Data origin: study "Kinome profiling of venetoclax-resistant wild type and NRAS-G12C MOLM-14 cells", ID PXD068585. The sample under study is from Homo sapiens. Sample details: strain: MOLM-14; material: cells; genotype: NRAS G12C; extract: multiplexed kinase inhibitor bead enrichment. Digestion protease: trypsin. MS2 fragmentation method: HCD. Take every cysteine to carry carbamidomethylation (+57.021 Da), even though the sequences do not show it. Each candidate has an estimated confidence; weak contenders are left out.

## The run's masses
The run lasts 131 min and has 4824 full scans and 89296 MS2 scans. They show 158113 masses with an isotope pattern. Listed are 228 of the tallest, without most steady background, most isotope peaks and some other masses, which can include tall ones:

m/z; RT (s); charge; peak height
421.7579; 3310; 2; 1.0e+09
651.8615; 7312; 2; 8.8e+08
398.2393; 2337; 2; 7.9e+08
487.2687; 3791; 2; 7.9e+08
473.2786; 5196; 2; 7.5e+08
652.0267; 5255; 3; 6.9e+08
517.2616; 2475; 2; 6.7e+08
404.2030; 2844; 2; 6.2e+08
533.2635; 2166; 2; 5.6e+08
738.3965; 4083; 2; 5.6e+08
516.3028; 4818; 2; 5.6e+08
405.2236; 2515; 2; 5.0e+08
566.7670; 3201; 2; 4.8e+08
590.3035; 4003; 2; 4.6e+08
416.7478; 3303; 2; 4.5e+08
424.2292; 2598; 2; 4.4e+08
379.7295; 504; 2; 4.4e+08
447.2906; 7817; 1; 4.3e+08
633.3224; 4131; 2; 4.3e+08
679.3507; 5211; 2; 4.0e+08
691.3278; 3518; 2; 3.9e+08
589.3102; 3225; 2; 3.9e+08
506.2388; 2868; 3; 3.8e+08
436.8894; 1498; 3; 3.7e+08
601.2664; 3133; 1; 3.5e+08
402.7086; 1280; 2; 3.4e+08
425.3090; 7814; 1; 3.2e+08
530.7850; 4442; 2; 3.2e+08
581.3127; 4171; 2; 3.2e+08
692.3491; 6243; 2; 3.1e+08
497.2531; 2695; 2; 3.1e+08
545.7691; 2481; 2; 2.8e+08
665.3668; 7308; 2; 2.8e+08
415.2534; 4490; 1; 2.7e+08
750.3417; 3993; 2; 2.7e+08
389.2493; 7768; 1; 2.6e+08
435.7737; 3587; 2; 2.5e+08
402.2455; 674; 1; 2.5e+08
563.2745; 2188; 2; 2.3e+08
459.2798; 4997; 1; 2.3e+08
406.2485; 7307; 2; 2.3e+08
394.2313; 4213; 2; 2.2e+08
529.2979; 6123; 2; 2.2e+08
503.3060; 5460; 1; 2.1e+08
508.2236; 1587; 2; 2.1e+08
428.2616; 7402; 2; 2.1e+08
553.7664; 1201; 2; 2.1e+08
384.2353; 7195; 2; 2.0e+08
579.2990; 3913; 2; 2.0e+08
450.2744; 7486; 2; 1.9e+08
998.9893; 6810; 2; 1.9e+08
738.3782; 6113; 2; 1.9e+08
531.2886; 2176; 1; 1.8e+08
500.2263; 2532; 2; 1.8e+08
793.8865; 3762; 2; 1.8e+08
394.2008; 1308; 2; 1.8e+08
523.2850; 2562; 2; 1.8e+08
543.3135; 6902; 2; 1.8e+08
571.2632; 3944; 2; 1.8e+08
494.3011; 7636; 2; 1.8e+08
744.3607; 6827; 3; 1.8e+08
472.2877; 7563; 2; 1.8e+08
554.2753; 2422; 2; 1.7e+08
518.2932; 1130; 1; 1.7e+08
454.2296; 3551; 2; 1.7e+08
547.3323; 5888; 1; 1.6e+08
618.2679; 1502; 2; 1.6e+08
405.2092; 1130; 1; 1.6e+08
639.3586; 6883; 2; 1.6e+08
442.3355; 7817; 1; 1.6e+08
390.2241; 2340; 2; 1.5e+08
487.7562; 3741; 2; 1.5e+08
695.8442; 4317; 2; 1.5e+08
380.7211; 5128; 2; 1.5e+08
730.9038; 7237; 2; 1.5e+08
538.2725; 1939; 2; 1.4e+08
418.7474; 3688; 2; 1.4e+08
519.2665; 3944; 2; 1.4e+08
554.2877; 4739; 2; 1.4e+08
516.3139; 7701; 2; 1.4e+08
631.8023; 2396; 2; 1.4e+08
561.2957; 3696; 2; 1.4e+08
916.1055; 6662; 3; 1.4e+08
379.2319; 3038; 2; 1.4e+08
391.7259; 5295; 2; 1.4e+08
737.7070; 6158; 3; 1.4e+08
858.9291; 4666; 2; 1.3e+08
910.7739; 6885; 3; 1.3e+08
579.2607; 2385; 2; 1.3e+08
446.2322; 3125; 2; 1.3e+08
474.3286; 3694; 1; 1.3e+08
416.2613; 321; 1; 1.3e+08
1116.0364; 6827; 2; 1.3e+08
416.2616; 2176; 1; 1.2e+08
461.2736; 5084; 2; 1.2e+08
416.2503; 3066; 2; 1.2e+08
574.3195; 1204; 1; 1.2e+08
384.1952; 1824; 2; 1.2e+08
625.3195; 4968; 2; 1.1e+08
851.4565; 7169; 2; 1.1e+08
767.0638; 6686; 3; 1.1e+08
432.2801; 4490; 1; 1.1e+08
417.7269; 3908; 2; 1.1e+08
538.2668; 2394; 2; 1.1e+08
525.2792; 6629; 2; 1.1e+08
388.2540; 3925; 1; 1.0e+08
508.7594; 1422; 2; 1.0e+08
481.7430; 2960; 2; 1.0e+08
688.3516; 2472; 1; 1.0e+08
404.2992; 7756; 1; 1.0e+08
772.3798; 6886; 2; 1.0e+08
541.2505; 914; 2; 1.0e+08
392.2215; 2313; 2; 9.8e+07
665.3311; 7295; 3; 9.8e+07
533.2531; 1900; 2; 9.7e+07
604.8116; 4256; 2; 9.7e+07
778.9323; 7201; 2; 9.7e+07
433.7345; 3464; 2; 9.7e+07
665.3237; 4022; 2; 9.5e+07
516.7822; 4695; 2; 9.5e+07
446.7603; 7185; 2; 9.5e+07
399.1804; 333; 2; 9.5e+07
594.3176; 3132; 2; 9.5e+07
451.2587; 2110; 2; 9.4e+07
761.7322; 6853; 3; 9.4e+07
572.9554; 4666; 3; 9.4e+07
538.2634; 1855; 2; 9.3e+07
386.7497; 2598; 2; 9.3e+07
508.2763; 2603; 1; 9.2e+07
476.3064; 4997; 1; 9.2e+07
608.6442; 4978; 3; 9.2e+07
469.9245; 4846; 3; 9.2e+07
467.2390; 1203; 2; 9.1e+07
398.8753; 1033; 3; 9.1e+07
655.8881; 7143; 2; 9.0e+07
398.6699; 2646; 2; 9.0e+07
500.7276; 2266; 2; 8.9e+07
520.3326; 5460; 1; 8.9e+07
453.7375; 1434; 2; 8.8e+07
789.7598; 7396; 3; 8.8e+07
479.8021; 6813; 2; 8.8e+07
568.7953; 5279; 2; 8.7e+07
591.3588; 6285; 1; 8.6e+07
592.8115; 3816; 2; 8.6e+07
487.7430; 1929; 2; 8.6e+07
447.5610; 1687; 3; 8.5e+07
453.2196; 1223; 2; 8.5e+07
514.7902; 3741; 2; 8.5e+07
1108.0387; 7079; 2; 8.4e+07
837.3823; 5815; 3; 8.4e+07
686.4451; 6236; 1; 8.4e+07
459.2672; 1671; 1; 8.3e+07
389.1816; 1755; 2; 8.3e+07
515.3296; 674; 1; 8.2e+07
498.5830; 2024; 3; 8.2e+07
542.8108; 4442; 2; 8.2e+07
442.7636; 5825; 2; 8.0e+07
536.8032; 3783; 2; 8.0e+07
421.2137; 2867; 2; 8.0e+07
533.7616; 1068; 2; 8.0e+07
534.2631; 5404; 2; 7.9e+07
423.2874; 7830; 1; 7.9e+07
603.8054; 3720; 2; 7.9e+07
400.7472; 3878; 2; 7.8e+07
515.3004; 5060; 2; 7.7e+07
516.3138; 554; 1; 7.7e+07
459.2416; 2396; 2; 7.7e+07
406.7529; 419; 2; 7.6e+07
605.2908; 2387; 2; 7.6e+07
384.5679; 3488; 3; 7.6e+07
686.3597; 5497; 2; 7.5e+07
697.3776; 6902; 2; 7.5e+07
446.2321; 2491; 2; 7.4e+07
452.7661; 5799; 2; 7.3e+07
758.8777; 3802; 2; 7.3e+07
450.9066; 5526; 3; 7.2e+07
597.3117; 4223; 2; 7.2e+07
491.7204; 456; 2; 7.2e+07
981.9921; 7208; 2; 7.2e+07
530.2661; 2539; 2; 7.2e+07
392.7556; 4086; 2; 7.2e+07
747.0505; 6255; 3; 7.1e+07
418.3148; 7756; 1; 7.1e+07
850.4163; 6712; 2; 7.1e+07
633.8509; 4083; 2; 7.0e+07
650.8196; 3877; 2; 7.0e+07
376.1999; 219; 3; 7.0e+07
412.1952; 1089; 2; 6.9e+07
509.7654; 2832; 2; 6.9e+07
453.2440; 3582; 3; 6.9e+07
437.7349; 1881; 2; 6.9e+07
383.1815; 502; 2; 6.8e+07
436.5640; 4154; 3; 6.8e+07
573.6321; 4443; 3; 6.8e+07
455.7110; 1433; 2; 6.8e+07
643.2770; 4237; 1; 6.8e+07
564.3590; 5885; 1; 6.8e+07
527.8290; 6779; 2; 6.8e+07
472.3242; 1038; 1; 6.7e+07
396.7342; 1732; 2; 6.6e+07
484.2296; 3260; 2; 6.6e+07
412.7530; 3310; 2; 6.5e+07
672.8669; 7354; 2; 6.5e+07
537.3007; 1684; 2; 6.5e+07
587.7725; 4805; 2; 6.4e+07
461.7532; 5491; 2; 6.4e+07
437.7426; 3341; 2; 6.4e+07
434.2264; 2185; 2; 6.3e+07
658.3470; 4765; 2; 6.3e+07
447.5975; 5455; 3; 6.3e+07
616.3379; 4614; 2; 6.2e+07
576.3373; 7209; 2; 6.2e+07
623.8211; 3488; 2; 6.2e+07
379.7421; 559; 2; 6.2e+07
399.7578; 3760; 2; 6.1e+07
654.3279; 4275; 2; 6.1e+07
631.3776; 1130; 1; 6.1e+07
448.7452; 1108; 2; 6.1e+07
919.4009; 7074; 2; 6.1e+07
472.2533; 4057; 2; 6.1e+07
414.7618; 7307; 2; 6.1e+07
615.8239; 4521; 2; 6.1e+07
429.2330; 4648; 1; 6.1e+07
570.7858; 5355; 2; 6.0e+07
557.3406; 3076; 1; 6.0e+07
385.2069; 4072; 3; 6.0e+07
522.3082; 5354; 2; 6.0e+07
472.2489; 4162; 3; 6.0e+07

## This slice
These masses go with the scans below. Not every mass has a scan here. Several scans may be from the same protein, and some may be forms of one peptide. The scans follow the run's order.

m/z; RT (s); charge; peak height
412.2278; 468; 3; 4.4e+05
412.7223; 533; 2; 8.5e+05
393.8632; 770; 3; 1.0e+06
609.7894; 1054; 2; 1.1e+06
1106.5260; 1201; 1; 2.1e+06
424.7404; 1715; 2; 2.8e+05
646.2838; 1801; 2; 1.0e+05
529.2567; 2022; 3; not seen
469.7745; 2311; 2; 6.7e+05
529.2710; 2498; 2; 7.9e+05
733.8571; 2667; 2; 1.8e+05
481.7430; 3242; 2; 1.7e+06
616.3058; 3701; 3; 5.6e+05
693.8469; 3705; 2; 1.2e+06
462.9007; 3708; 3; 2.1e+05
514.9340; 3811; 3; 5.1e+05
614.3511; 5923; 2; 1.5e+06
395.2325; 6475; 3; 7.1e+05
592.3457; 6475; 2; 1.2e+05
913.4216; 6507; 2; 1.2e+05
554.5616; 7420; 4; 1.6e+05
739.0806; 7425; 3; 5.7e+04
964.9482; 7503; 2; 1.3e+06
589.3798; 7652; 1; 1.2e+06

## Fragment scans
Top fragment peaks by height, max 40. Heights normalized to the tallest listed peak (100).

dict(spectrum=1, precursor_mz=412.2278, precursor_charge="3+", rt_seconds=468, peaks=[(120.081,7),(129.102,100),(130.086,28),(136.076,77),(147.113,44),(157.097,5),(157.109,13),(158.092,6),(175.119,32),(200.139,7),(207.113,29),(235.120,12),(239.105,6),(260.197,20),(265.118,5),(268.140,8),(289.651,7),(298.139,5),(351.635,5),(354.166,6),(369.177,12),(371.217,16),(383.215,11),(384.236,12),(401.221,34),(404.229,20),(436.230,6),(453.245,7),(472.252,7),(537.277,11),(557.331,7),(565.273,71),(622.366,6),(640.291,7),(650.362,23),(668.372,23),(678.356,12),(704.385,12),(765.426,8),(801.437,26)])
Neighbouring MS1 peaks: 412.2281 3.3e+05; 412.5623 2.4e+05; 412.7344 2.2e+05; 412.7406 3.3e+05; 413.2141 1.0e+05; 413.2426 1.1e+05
Ions assigned:
mz,ion
147.11,y1 +K
704.39,y6
801.44,y7 +P
401.22,y7^2
129.10,y1-H2O
130.09,y1-NH3
207.11,a2
136.08,immonium Y
Top candidate: AYAKPPSHHVK 90%

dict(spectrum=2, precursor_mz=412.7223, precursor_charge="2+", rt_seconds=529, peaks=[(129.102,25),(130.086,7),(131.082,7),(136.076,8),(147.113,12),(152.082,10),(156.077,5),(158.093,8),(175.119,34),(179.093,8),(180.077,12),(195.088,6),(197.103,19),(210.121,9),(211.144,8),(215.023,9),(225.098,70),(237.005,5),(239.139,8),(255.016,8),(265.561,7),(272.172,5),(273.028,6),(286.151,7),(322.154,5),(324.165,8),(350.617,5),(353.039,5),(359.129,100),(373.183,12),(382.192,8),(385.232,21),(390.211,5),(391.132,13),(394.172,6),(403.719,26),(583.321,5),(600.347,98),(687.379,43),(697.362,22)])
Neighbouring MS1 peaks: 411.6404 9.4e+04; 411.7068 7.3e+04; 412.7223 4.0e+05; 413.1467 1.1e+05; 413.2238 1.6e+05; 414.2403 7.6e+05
Ions assigned:
mz,ion
175.12,y1 +R
390.21,y3 +SQ
600.35,y5 +PL
687.38,y6 +S
225.10,b2 +HS
322.15,b3 +P
158.09,y1-NH3
286.15,y2-NH3
373.18,y3-NH3
583.32,y5-NH3
197.10,a2
403.72,precursor-H2O^2
211.14,int(PL)
Top candidate: HSPLSQR 99%

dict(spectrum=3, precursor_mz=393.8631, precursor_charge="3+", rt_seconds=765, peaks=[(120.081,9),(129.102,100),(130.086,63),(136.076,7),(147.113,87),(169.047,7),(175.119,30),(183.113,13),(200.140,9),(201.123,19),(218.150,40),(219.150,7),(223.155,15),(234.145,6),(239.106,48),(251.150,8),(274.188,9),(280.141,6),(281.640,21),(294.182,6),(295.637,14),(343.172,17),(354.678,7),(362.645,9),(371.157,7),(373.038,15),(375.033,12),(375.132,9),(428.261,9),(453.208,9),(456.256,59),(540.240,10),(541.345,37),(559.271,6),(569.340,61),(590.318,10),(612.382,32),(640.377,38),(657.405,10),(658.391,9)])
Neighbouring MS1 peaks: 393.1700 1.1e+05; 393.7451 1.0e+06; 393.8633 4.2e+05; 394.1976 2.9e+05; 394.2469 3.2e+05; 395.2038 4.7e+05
Ions assigned:
mz,ion
147.11,y1 +K
234.15,y2 +S
590.32,y5 +LEN
251.15,b2 +HI
453.21,b4 +DS
295.64,b5^2 +H
129.10,y1-H2O
130.09,y1-NH3
343.17,b6-H2O^2
223.16,a2
Top candidate: HIDSHLENSK 99%

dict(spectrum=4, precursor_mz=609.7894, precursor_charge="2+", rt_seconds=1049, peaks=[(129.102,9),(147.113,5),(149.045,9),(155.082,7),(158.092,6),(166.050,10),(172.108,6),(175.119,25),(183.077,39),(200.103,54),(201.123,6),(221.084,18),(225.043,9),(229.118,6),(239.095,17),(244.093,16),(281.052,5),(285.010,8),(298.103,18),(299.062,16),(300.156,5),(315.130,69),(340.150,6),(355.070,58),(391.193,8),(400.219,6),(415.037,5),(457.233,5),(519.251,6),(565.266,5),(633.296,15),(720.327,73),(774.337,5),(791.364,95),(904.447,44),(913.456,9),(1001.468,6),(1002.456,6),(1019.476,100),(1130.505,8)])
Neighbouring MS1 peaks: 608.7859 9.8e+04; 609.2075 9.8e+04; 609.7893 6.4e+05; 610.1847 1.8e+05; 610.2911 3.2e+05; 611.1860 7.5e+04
Ions assigned:
mz,ion
175.12,y1 +R
391.19,y3 +SE
519.25,y4 +Q
633.30,y5 +N
720.33,y6 +S
791.36,y7 +A
904.45,y8 +L
1019.48,y9 +D
200.10,b2 +AQ
315.13,b3 +D
158.09,y1-NH3
774.34,y7-NH3
1001.47,y9-H2O
1002.46,y9-NH3
1130.51,y10-NH3
565.27,y10-H2O^2
183.08,b2-NH3
298.10,b3-NH3
172.11,a2
201.12,int(DL-CO)
229.12,int(DL)
244.09,int(QD)
300.16,int(DLA)
Top candidate: AQDLASNQSER 99%

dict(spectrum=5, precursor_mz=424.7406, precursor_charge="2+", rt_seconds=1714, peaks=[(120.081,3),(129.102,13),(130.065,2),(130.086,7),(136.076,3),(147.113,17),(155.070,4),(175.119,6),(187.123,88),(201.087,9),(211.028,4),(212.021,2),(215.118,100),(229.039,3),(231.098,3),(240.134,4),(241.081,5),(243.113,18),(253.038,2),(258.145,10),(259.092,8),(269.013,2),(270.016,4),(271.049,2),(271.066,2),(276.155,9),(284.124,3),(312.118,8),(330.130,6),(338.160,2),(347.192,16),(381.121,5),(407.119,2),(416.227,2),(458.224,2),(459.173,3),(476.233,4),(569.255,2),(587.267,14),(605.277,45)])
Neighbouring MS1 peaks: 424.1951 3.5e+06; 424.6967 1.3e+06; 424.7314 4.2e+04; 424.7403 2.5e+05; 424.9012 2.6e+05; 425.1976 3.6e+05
Ions assigned:
mz,ion
175.12,y1 +R
416.23,precursor-NH3^2
120.08,immonium F
Top candidate: RAFEGIR 40%

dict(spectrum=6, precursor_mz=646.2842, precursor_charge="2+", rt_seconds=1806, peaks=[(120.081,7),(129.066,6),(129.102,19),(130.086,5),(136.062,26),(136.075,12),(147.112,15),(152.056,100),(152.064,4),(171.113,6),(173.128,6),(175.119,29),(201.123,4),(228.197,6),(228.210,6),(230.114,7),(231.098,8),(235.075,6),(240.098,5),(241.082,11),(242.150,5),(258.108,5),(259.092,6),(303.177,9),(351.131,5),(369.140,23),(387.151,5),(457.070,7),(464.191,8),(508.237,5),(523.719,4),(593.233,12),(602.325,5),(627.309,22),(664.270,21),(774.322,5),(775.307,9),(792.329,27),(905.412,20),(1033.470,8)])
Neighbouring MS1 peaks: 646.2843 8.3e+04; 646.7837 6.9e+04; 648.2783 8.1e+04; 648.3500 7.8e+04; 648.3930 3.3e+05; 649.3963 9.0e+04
Ions assigned:
mz,ion
175.12,y1 +R
464.19,y3 +CE
593.23,y4 +E
664.27,y5 +A
792.33,y6 +Q
905.41,y7 +L
1033.47,y8 +Q
259.09,b2 +EE
387.15,b3 +Q
774.32,y6-H2O
775.31,y6-NH3
508.24,y8-H2O^2
241.08,b2-H2O
369.14,b3-H2O
231.10,a2
Top candidate: EEQLQAECER 99%

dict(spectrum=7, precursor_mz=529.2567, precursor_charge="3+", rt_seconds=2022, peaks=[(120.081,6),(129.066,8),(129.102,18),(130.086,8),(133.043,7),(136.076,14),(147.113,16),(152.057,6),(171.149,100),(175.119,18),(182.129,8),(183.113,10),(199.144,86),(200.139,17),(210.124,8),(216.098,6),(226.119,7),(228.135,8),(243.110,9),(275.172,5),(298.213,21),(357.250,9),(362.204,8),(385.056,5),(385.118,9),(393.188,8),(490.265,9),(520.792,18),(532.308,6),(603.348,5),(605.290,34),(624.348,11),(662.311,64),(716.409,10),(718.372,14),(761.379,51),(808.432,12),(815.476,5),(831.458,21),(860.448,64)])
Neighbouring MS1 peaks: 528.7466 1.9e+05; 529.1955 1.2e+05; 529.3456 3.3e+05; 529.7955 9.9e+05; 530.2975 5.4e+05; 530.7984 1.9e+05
Ions assigned:
mz,ion
175.12,y1 +R
624.35,y6
808.43,y8 +PS
393.19,b4
133.04,immonium C(cam)
Top candidate: HSPAPQCPSPSPPAR 90%

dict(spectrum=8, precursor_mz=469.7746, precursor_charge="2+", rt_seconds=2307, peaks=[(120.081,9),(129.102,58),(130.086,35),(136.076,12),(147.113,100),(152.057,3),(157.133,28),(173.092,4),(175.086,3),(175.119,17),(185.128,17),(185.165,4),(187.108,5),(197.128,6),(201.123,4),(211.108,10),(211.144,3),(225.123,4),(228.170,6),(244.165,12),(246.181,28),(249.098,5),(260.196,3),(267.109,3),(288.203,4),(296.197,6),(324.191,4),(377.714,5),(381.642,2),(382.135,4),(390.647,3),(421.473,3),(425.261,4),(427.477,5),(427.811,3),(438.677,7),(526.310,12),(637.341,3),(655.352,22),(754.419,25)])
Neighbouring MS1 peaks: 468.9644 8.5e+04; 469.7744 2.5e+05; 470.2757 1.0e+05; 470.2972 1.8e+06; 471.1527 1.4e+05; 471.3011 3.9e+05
Ions assigned:
mz,ion
175.12,y1 +R
288.20,y2 +L
425.26,y3 +H
526.31,y4 +T
655.35,y5 +E
754.42,y6 +V
377.71,y6^2
185.13,b2 +AL
637.34,y5-H2O
157.13,a2
Top candidate: ALVETHLR 99%

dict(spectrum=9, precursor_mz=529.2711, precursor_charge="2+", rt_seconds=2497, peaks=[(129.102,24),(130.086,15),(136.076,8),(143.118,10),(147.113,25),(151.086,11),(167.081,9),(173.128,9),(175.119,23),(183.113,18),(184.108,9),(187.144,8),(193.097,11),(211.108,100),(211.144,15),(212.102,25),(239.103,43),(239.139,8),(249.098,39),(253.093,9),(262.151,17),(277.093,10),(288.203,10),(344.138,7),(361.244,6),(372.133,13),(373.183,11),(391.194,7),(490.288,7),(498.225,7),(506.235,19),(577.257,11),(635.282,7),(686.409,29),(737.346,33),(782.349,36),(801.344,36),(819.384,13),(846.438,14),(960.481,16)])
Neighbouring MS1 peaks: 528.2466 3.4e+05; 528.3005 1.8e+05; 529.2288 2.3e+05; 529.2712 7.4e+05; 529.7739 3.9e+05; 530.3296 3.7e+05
Ions assigned:
mz,ion
147.11,y1 +K
361.24,y3 +TL
490.29,y4 +E
686.41,y6 +PV
846.44,y7 +C
960.48,y8 +N
212.10,b2 +PN
372.13,b3 +C
129.10,y1-H2O
130.09,y1-NH3
184.11,a2
344.14,a3
Top candidate: PNCPVETLK 99%

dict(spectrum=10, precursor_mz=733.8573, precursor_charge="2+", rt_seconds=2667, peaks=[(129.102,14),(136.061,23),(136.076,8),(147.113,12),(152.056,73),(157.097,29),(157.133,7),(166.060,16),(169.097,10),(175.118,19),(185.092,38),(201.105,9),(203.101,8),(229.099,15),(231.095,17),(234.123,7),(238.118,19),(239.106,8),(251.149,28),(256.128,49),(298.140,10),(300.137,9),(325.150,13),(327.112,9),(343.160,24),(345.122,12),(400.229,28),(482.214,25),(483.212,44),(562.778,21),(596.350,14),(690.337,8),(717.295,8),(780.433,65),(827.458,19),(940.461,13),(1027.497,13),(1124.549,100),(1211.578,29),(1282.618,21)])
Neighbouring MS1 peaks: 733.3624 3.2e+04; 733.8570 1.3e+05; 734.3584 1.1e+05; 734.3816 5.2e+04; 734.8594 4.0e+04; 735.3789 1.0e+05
Ions assigned:
mz,ion
175.12,y1 +R
400.23,y3 +PQ
596.35,y5 +PV
780.43,y7 +PS
940.46,y8 +C
1027.50,y9 +S
1124.55,y10 +P
562.78,y10^2
1211.58,y11 +S
1282.62,y12 +A
690.34,y13^2 +P
185.09,b2 +SP
256.13,b3 +A
343.16,b4 +S
238.12,b3-H2O
325.15,b4-H2O
157.10,a2
169.10,int(PA)
327.11,int(PSC-H2O)
345.12,int(PSC)
Top candidate: SPASPSCPSPVPQR 99%

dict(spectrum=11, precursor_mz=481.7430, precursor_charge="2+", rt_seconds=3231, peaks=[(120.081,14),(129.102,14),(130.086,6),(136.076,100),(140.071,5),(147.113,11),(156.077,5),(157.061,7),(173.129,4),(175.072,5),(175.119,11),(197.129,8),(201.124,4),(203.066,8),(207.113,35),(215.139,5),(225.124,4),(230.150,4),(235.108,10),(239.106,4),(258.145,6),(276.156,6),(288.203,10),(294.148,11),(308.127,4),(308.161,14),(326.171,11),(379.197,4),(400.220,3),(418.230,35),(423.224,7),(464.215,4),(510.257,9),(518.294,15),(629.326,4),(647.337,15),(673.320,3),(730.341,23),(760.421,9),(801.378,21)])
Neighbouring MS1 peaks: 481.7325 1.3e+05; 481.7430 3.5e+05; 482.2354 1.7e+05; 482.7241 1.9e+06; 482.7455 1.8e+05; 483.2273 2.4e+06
Ions assigned:
mz,ion
175.12,y1 +R
288.20,y2 +L
518.29,y4 +TE
647.34,y5 +E
760.42,y6 +L
203.07,b2 +SD
400.22,y3-NH3
629.33,y5-H2O
175.07,a2
Top candidate: SDLETELR 99%
Probable co-eluting peptide: YAGYSFEK [z=2] - y1 147.11, b2 235.11, y2 276.16, y3 423.22, y4 510.26, y5 673.32, y6 730.34, y7 801.38

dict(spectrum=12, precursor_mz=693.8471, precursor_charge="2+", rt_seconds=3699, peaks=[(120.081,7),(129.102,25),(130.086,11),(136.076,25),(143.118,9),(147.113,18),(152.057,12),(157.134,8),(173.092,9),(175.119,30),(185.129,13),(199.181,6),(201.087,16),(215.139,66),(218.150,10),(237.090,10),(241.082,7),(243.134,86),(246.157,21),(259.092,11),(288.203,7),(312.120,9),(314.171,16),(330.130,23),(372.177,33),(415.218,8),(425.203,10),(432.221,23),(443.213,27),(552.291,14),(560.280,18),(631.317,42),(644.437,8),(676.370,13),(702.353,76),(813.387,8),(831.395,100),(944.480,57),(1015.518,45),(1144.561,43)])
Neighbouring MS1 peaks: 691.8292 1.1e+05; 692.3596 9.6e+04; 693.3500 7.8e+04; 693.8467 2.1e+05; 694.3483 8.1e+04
Ions assigned:
mz,ion
175.12,y1 +R
246.16,y2 +A
432.22,y4 +GE
560.28,y5 +Q
631.32,y6 +A
702.35,y7 +A
831.40,y8 +E
944.48,y9 +L
1015.52,y10 +A
1144.56,y11 +E
243.13,b2 +LE
372.18,b3 +E
443.21,b4 +A
813.39,y8-H2O
425.20,b4-H2O
215.14,a2
415.22,a4
157.13,int(AL-CO)
173.09,int(EA-CO)
185.13,int(AL)
201.09,int(EA)
241.08,int(EE-H2O)
259.09,int(EE)
312.12,int(EEA-H2O)
314.17,int(EAL)
330.13,int(EEA)
Top candidate: LEEALEAAQGEAR 99%

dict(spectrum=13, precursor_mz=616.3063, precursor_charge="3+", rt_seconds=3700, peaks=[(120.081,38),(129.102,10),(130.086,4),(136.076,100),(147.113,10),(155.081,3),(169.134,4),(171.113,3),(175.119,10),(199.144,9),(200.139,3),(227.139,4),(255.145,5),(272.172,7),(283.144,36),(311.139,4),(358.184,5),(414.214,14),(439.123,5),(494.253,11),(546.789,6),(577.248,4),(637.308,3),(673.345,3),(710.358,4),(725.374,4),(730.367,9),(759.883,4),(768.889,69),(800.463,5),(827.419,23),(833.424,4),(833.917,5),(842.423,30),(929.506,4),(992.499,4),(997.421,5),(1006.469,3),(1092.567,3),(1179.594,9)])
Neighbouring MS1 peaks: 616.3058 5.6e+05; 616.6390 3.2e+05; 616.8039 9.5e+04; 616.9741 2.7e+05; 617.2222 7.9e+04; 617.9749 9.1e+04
Ions assigned:
mz,ion
175.12,y1 +R
272.17,y2 +P
673.35,y5 +CQL
730.37,y6 +G
827.42,y7 +P
414.21,y7^2
1179.59,y11
725.37,y13^2 +NR
768.89,y14^2 +S
842.42,y15^2 +F
311.14,b2 +YF
255.15,y2-NH3
759.88,y14-H2O^2
833.42,y15-H2O^2
833.92,y15-NH3^2
283.14,a2
155.08,int(PG)
358.18,int(SNR)
120.08,immonium F
136.08,immonium Y
Top candidate: YFSNRPGPTPGCQLPR 99%

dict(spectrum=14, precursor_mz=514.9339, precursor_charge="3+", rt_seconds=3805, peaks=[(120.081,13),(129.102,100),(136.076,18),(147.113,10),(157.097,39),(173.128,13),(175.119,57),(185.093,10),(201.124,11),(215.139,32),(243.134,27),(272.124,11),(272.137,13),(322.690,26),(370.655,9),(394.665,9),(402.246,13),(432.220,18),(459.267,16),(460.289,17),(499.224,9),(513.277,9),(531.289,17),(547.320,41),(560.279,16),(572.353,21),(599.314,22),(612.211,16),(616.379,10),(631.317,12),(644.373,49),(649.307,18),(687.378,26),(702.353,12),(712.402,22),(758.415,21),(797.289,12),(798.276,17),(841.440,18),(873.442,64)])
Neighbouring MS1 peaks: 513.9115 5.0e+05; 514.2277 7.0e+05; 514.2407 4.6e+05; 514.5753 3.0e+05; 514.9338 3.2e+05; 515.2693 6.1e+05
Compared with scan 12, the neutral mass is about 156.10 Da heavier. The peaks in common include scan 12's y1, y4, y5, y6 and y7. Shifted by that mass: scan 12's b4 to 599.31 (b5 here).
Ions assigned:
mz,ion
175.12,y1 +R
432.22,y4 +GEA
560.28,y5 +Q
631.32,y6 +A
702.35,y7 +A
599.31,b5
712.40,b6 +L
841.44,b7 +E
Top candidate: RLEEALEAAQGEAR 99%

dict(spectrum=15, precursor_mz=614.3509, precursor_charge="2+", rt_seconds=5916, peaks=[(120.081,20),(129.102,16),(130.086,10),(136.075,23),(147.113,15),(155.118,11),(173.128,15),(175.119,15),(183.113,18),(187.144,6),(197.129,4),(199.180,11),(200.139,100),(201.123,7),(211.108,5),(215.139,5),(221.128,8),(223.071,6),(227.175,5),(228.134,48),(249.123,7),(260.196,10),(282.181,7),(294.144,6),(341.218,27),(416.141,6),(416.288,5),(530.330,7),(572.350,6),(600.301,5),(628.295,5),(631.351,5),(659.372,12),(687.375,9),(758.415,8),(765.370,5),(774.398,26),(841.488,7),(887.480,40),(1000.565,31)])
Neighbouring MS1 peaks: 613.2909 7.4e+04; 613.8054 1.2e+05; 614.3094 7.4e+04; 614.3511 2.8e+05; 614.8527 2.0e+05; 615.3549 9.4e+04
Ions assigned:
mz,ion
147.11,y1 +K
260.20,y2 +L
416.29,y4 +GV
530.33,y5 +N
659.37,y6 +E
774.40,y7 +D
887.48,y8 +L
1000.57,y9 +L
228.13,b2 +NL
341.22,b3 +L
129.10,y1-H2O
130.09,y1-NH3
211.11,b2-NH3
200.14,a2
199.18,int(LL-CO)
227.18,int(LL)
416.14,int(DENG)
Top candidate: NLLLDENGVLK 99%

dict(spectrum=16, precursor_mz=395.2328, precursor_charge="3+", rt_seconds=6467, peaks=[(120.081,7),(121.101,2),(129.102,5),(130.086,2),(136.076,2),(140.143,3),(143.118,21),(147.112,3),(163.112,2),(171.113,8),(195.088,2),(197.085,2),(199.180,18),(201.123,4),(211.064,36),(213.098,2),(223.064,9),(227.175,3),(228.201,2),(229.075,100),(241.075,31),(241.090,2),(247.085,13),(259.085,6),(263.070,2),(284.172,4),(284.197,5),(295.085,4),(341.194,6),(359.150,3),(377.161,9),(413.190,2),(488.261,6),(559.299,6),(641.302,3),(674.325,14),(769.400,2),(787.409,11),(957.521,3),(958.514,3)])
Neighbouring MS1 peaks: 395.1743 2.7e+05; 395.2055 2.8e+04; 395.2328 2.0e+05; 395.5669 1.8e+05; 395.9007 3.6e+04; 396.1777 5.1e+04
Ions assigned:
mz,ion
147.11,y1 +K
284.17,y2 +H
341.19,y3 +G
488.26,y4 +F
559.30,y5 +A
674.33,y6 +D
787.41,y7 +L
957.52,y9 +GL
227.18,b2 +II
284.20,b3 +G
129.10,y1-H2O
130.09,y1-NH3
769.40,y7-H2O
199.18,a2
413.19,int(AFGH)
120.08,immonium F
Top candidate: IIGLLDAFGHK 99%

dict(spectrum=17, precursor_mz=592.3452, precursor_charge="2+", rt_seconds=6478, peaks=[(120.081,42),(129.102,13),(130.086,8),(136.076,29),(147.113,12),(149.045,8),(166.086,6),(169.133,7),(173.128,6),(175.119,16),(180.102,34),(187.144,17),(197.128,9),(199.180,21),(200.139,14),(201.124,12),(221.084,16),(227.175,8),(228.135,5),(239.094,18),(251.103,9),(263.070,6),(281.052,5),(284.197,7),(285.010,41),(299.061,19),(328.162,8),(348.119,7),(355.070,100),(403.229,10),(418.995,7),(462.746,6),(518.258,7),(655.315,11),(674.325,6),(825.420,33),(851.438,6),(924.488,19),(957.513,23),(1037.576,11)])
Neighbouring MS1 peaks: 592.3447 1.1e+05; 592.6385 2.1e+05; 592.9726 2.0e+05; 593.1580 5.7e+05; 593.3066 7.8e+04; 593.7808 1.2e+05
The same neutral mass as scan 16, at another charge and at about the same time. The peaks in common include that scan's b2, b3, y1, y6 and y9.
Ions assigned:
mz,ion
147.11,y1 +K
674.33,y6
957.51,y9 +GLL
227.18,b2 +II
284.20,b3 +G
1037.58,b10
129.10,y1-H2O
130.09,y1-NH3
199.18,a2
120.08,immonium F
Top candidate: IIGLLDAFGHK 65%

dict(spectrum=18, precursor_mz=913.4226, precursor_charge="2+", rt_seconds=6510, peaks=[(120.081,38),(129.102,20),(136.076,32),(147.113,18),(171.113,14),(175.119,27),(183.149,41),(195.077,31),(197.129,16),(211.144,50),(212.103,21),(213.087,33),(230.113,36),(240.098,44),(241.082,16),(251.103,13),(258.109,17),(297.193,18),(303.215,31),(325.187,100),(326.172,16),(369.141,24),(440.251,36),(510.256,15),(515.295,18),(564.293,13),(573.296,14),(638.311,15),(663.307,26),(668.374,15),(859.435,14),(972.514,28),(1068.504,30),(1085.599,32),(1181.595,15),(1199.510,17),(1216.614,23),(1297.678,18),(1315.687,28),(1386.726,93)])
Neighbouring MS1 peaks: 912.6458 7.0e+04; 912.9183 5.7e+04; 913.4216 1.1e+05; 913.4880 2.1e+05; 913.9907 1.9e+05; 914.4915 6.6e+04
Ions assigned:
mz,ion
147.11,y1 +K
510.26,y4 +AYE
638.31,y5 +Q
1068.50,y9
1181.60,y10 +L
258.11,b2 +EQ
129.10,y1-H2O
240.10,b2-H2O
241.08,b2-NH3
369.14,b3-H2O
230.11,a2
136.08,immonium Y
Top candidate: EQEEQLGEMIQAYEK picked at isotope +1 90%

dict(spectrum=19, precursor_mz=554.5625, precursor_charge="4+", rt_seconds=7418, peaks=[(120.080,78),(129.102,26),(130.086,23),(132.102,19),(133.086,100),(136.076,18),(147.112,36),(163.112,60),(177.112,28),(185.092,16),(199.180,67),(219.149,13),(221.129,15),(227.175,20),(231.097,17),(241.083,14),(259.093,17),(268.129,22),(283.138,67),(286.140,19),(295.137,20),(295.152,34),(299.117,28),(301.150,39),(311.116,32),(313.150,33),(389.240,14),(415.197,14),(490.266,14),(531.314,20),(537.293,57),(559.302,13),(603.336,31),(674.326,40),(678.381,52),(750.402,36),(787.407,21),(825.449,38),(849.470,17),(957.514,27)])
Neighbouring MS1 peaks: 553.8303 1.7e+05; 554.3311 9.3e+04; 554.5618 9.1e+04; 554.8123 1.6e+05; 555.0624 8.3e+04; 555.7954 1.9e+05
Compared with scan 16, the neutral mass is about 1031.54 Da heavier. Recurring here: scan 16's b2, y1, y5, y6, y7 and y9.
Ions assigned:
mz,ion
147.11,y1 +K
559.30,y5
674.33,y6 +D
787.41,y7 +L
957.51,y9 +GL
227.18,b2 +LL
129.10,y1-H2O
130.09,y1-NH3
199.18,a2
120.08,immonium F
Top candidate: LLQELSHPNIIGLLDAFGHK 90%

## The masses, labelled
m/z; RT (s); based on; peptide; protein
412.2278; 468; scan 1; AYAKPPSHHVK; TBKBP1
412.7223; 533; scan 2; HSPLSQR; TBKBP1
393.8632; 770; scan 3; HIDSHLENSK; TBKBP1
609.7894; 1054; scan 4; AQDLASNQSER; TBKBP1
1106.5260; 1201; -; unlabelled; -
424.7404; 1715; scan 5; RAFEGIR (only a guess); TBKBP1, if the peptide is right
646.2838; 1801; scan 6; EEQLQAECER; TBKBP1
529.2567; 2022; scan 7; HSPAPQCPSPSPPAR; TBKBP1
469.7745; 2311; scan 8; ALVETHLR; TBKBP1
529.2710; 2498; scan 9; PNCPVETLK; CDK7
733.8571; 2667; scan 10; SPASPSCPSPVPQR; TBKBP1
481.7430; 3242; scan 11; SDLETELR; TBKBP1
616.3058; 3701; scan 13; YFSNRPGPTPGCQLPR; CDK7
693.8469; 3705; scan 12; LEEALEAAQGEAR; TBKBP1
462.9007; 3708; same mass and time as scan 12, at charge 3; LEEALEAAQGEAR; TBKBP1
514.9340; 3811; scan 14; RLEEALEAAQGEAR; TBKBP1
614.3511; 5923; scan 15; NLLLDENGVLK; CDK7
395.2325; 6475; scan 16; IIGLLDAFGHK; CDK7
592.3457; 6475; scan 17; IIGLLDAFGHK (uncertain); CDK7, if the peptide is right
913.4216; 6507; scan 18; EQEEQLGEMIQAYEK picked at isotope +1; TBKBP1
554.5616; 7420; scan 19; LLQELSHPNIIGLLDAFGHK; CDK7
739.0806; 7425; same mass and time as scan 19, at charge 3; LLQELSHPNIIGLLDAFGHK; CDK7
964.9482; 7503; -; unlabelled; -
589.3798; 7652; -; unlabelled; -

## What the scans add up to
- Scans 1, 2, 3, 4, 6, 7, 8, 10, 11, 12, 14 and 18: 12 peptides of TANK-binding kinase 1-binding protein 1 (TBKBP1, A7MCY6). These scans cover residues 122-136, 142-149, 153-160, 228-241, 247-256, 269-279, 334-355, 385-398, 443-453 and 605-614 of its 615 residues. Scan 5 may belong here too.
- Scans 9, 13, 15, 16 and 19: 5 peptides of Cyclin-dependent kinase 7 (CDK7, P50613). These scans cover residues 65-84, 142-152 and 294-318 of its 346 residues. Scan 17 may belong here too.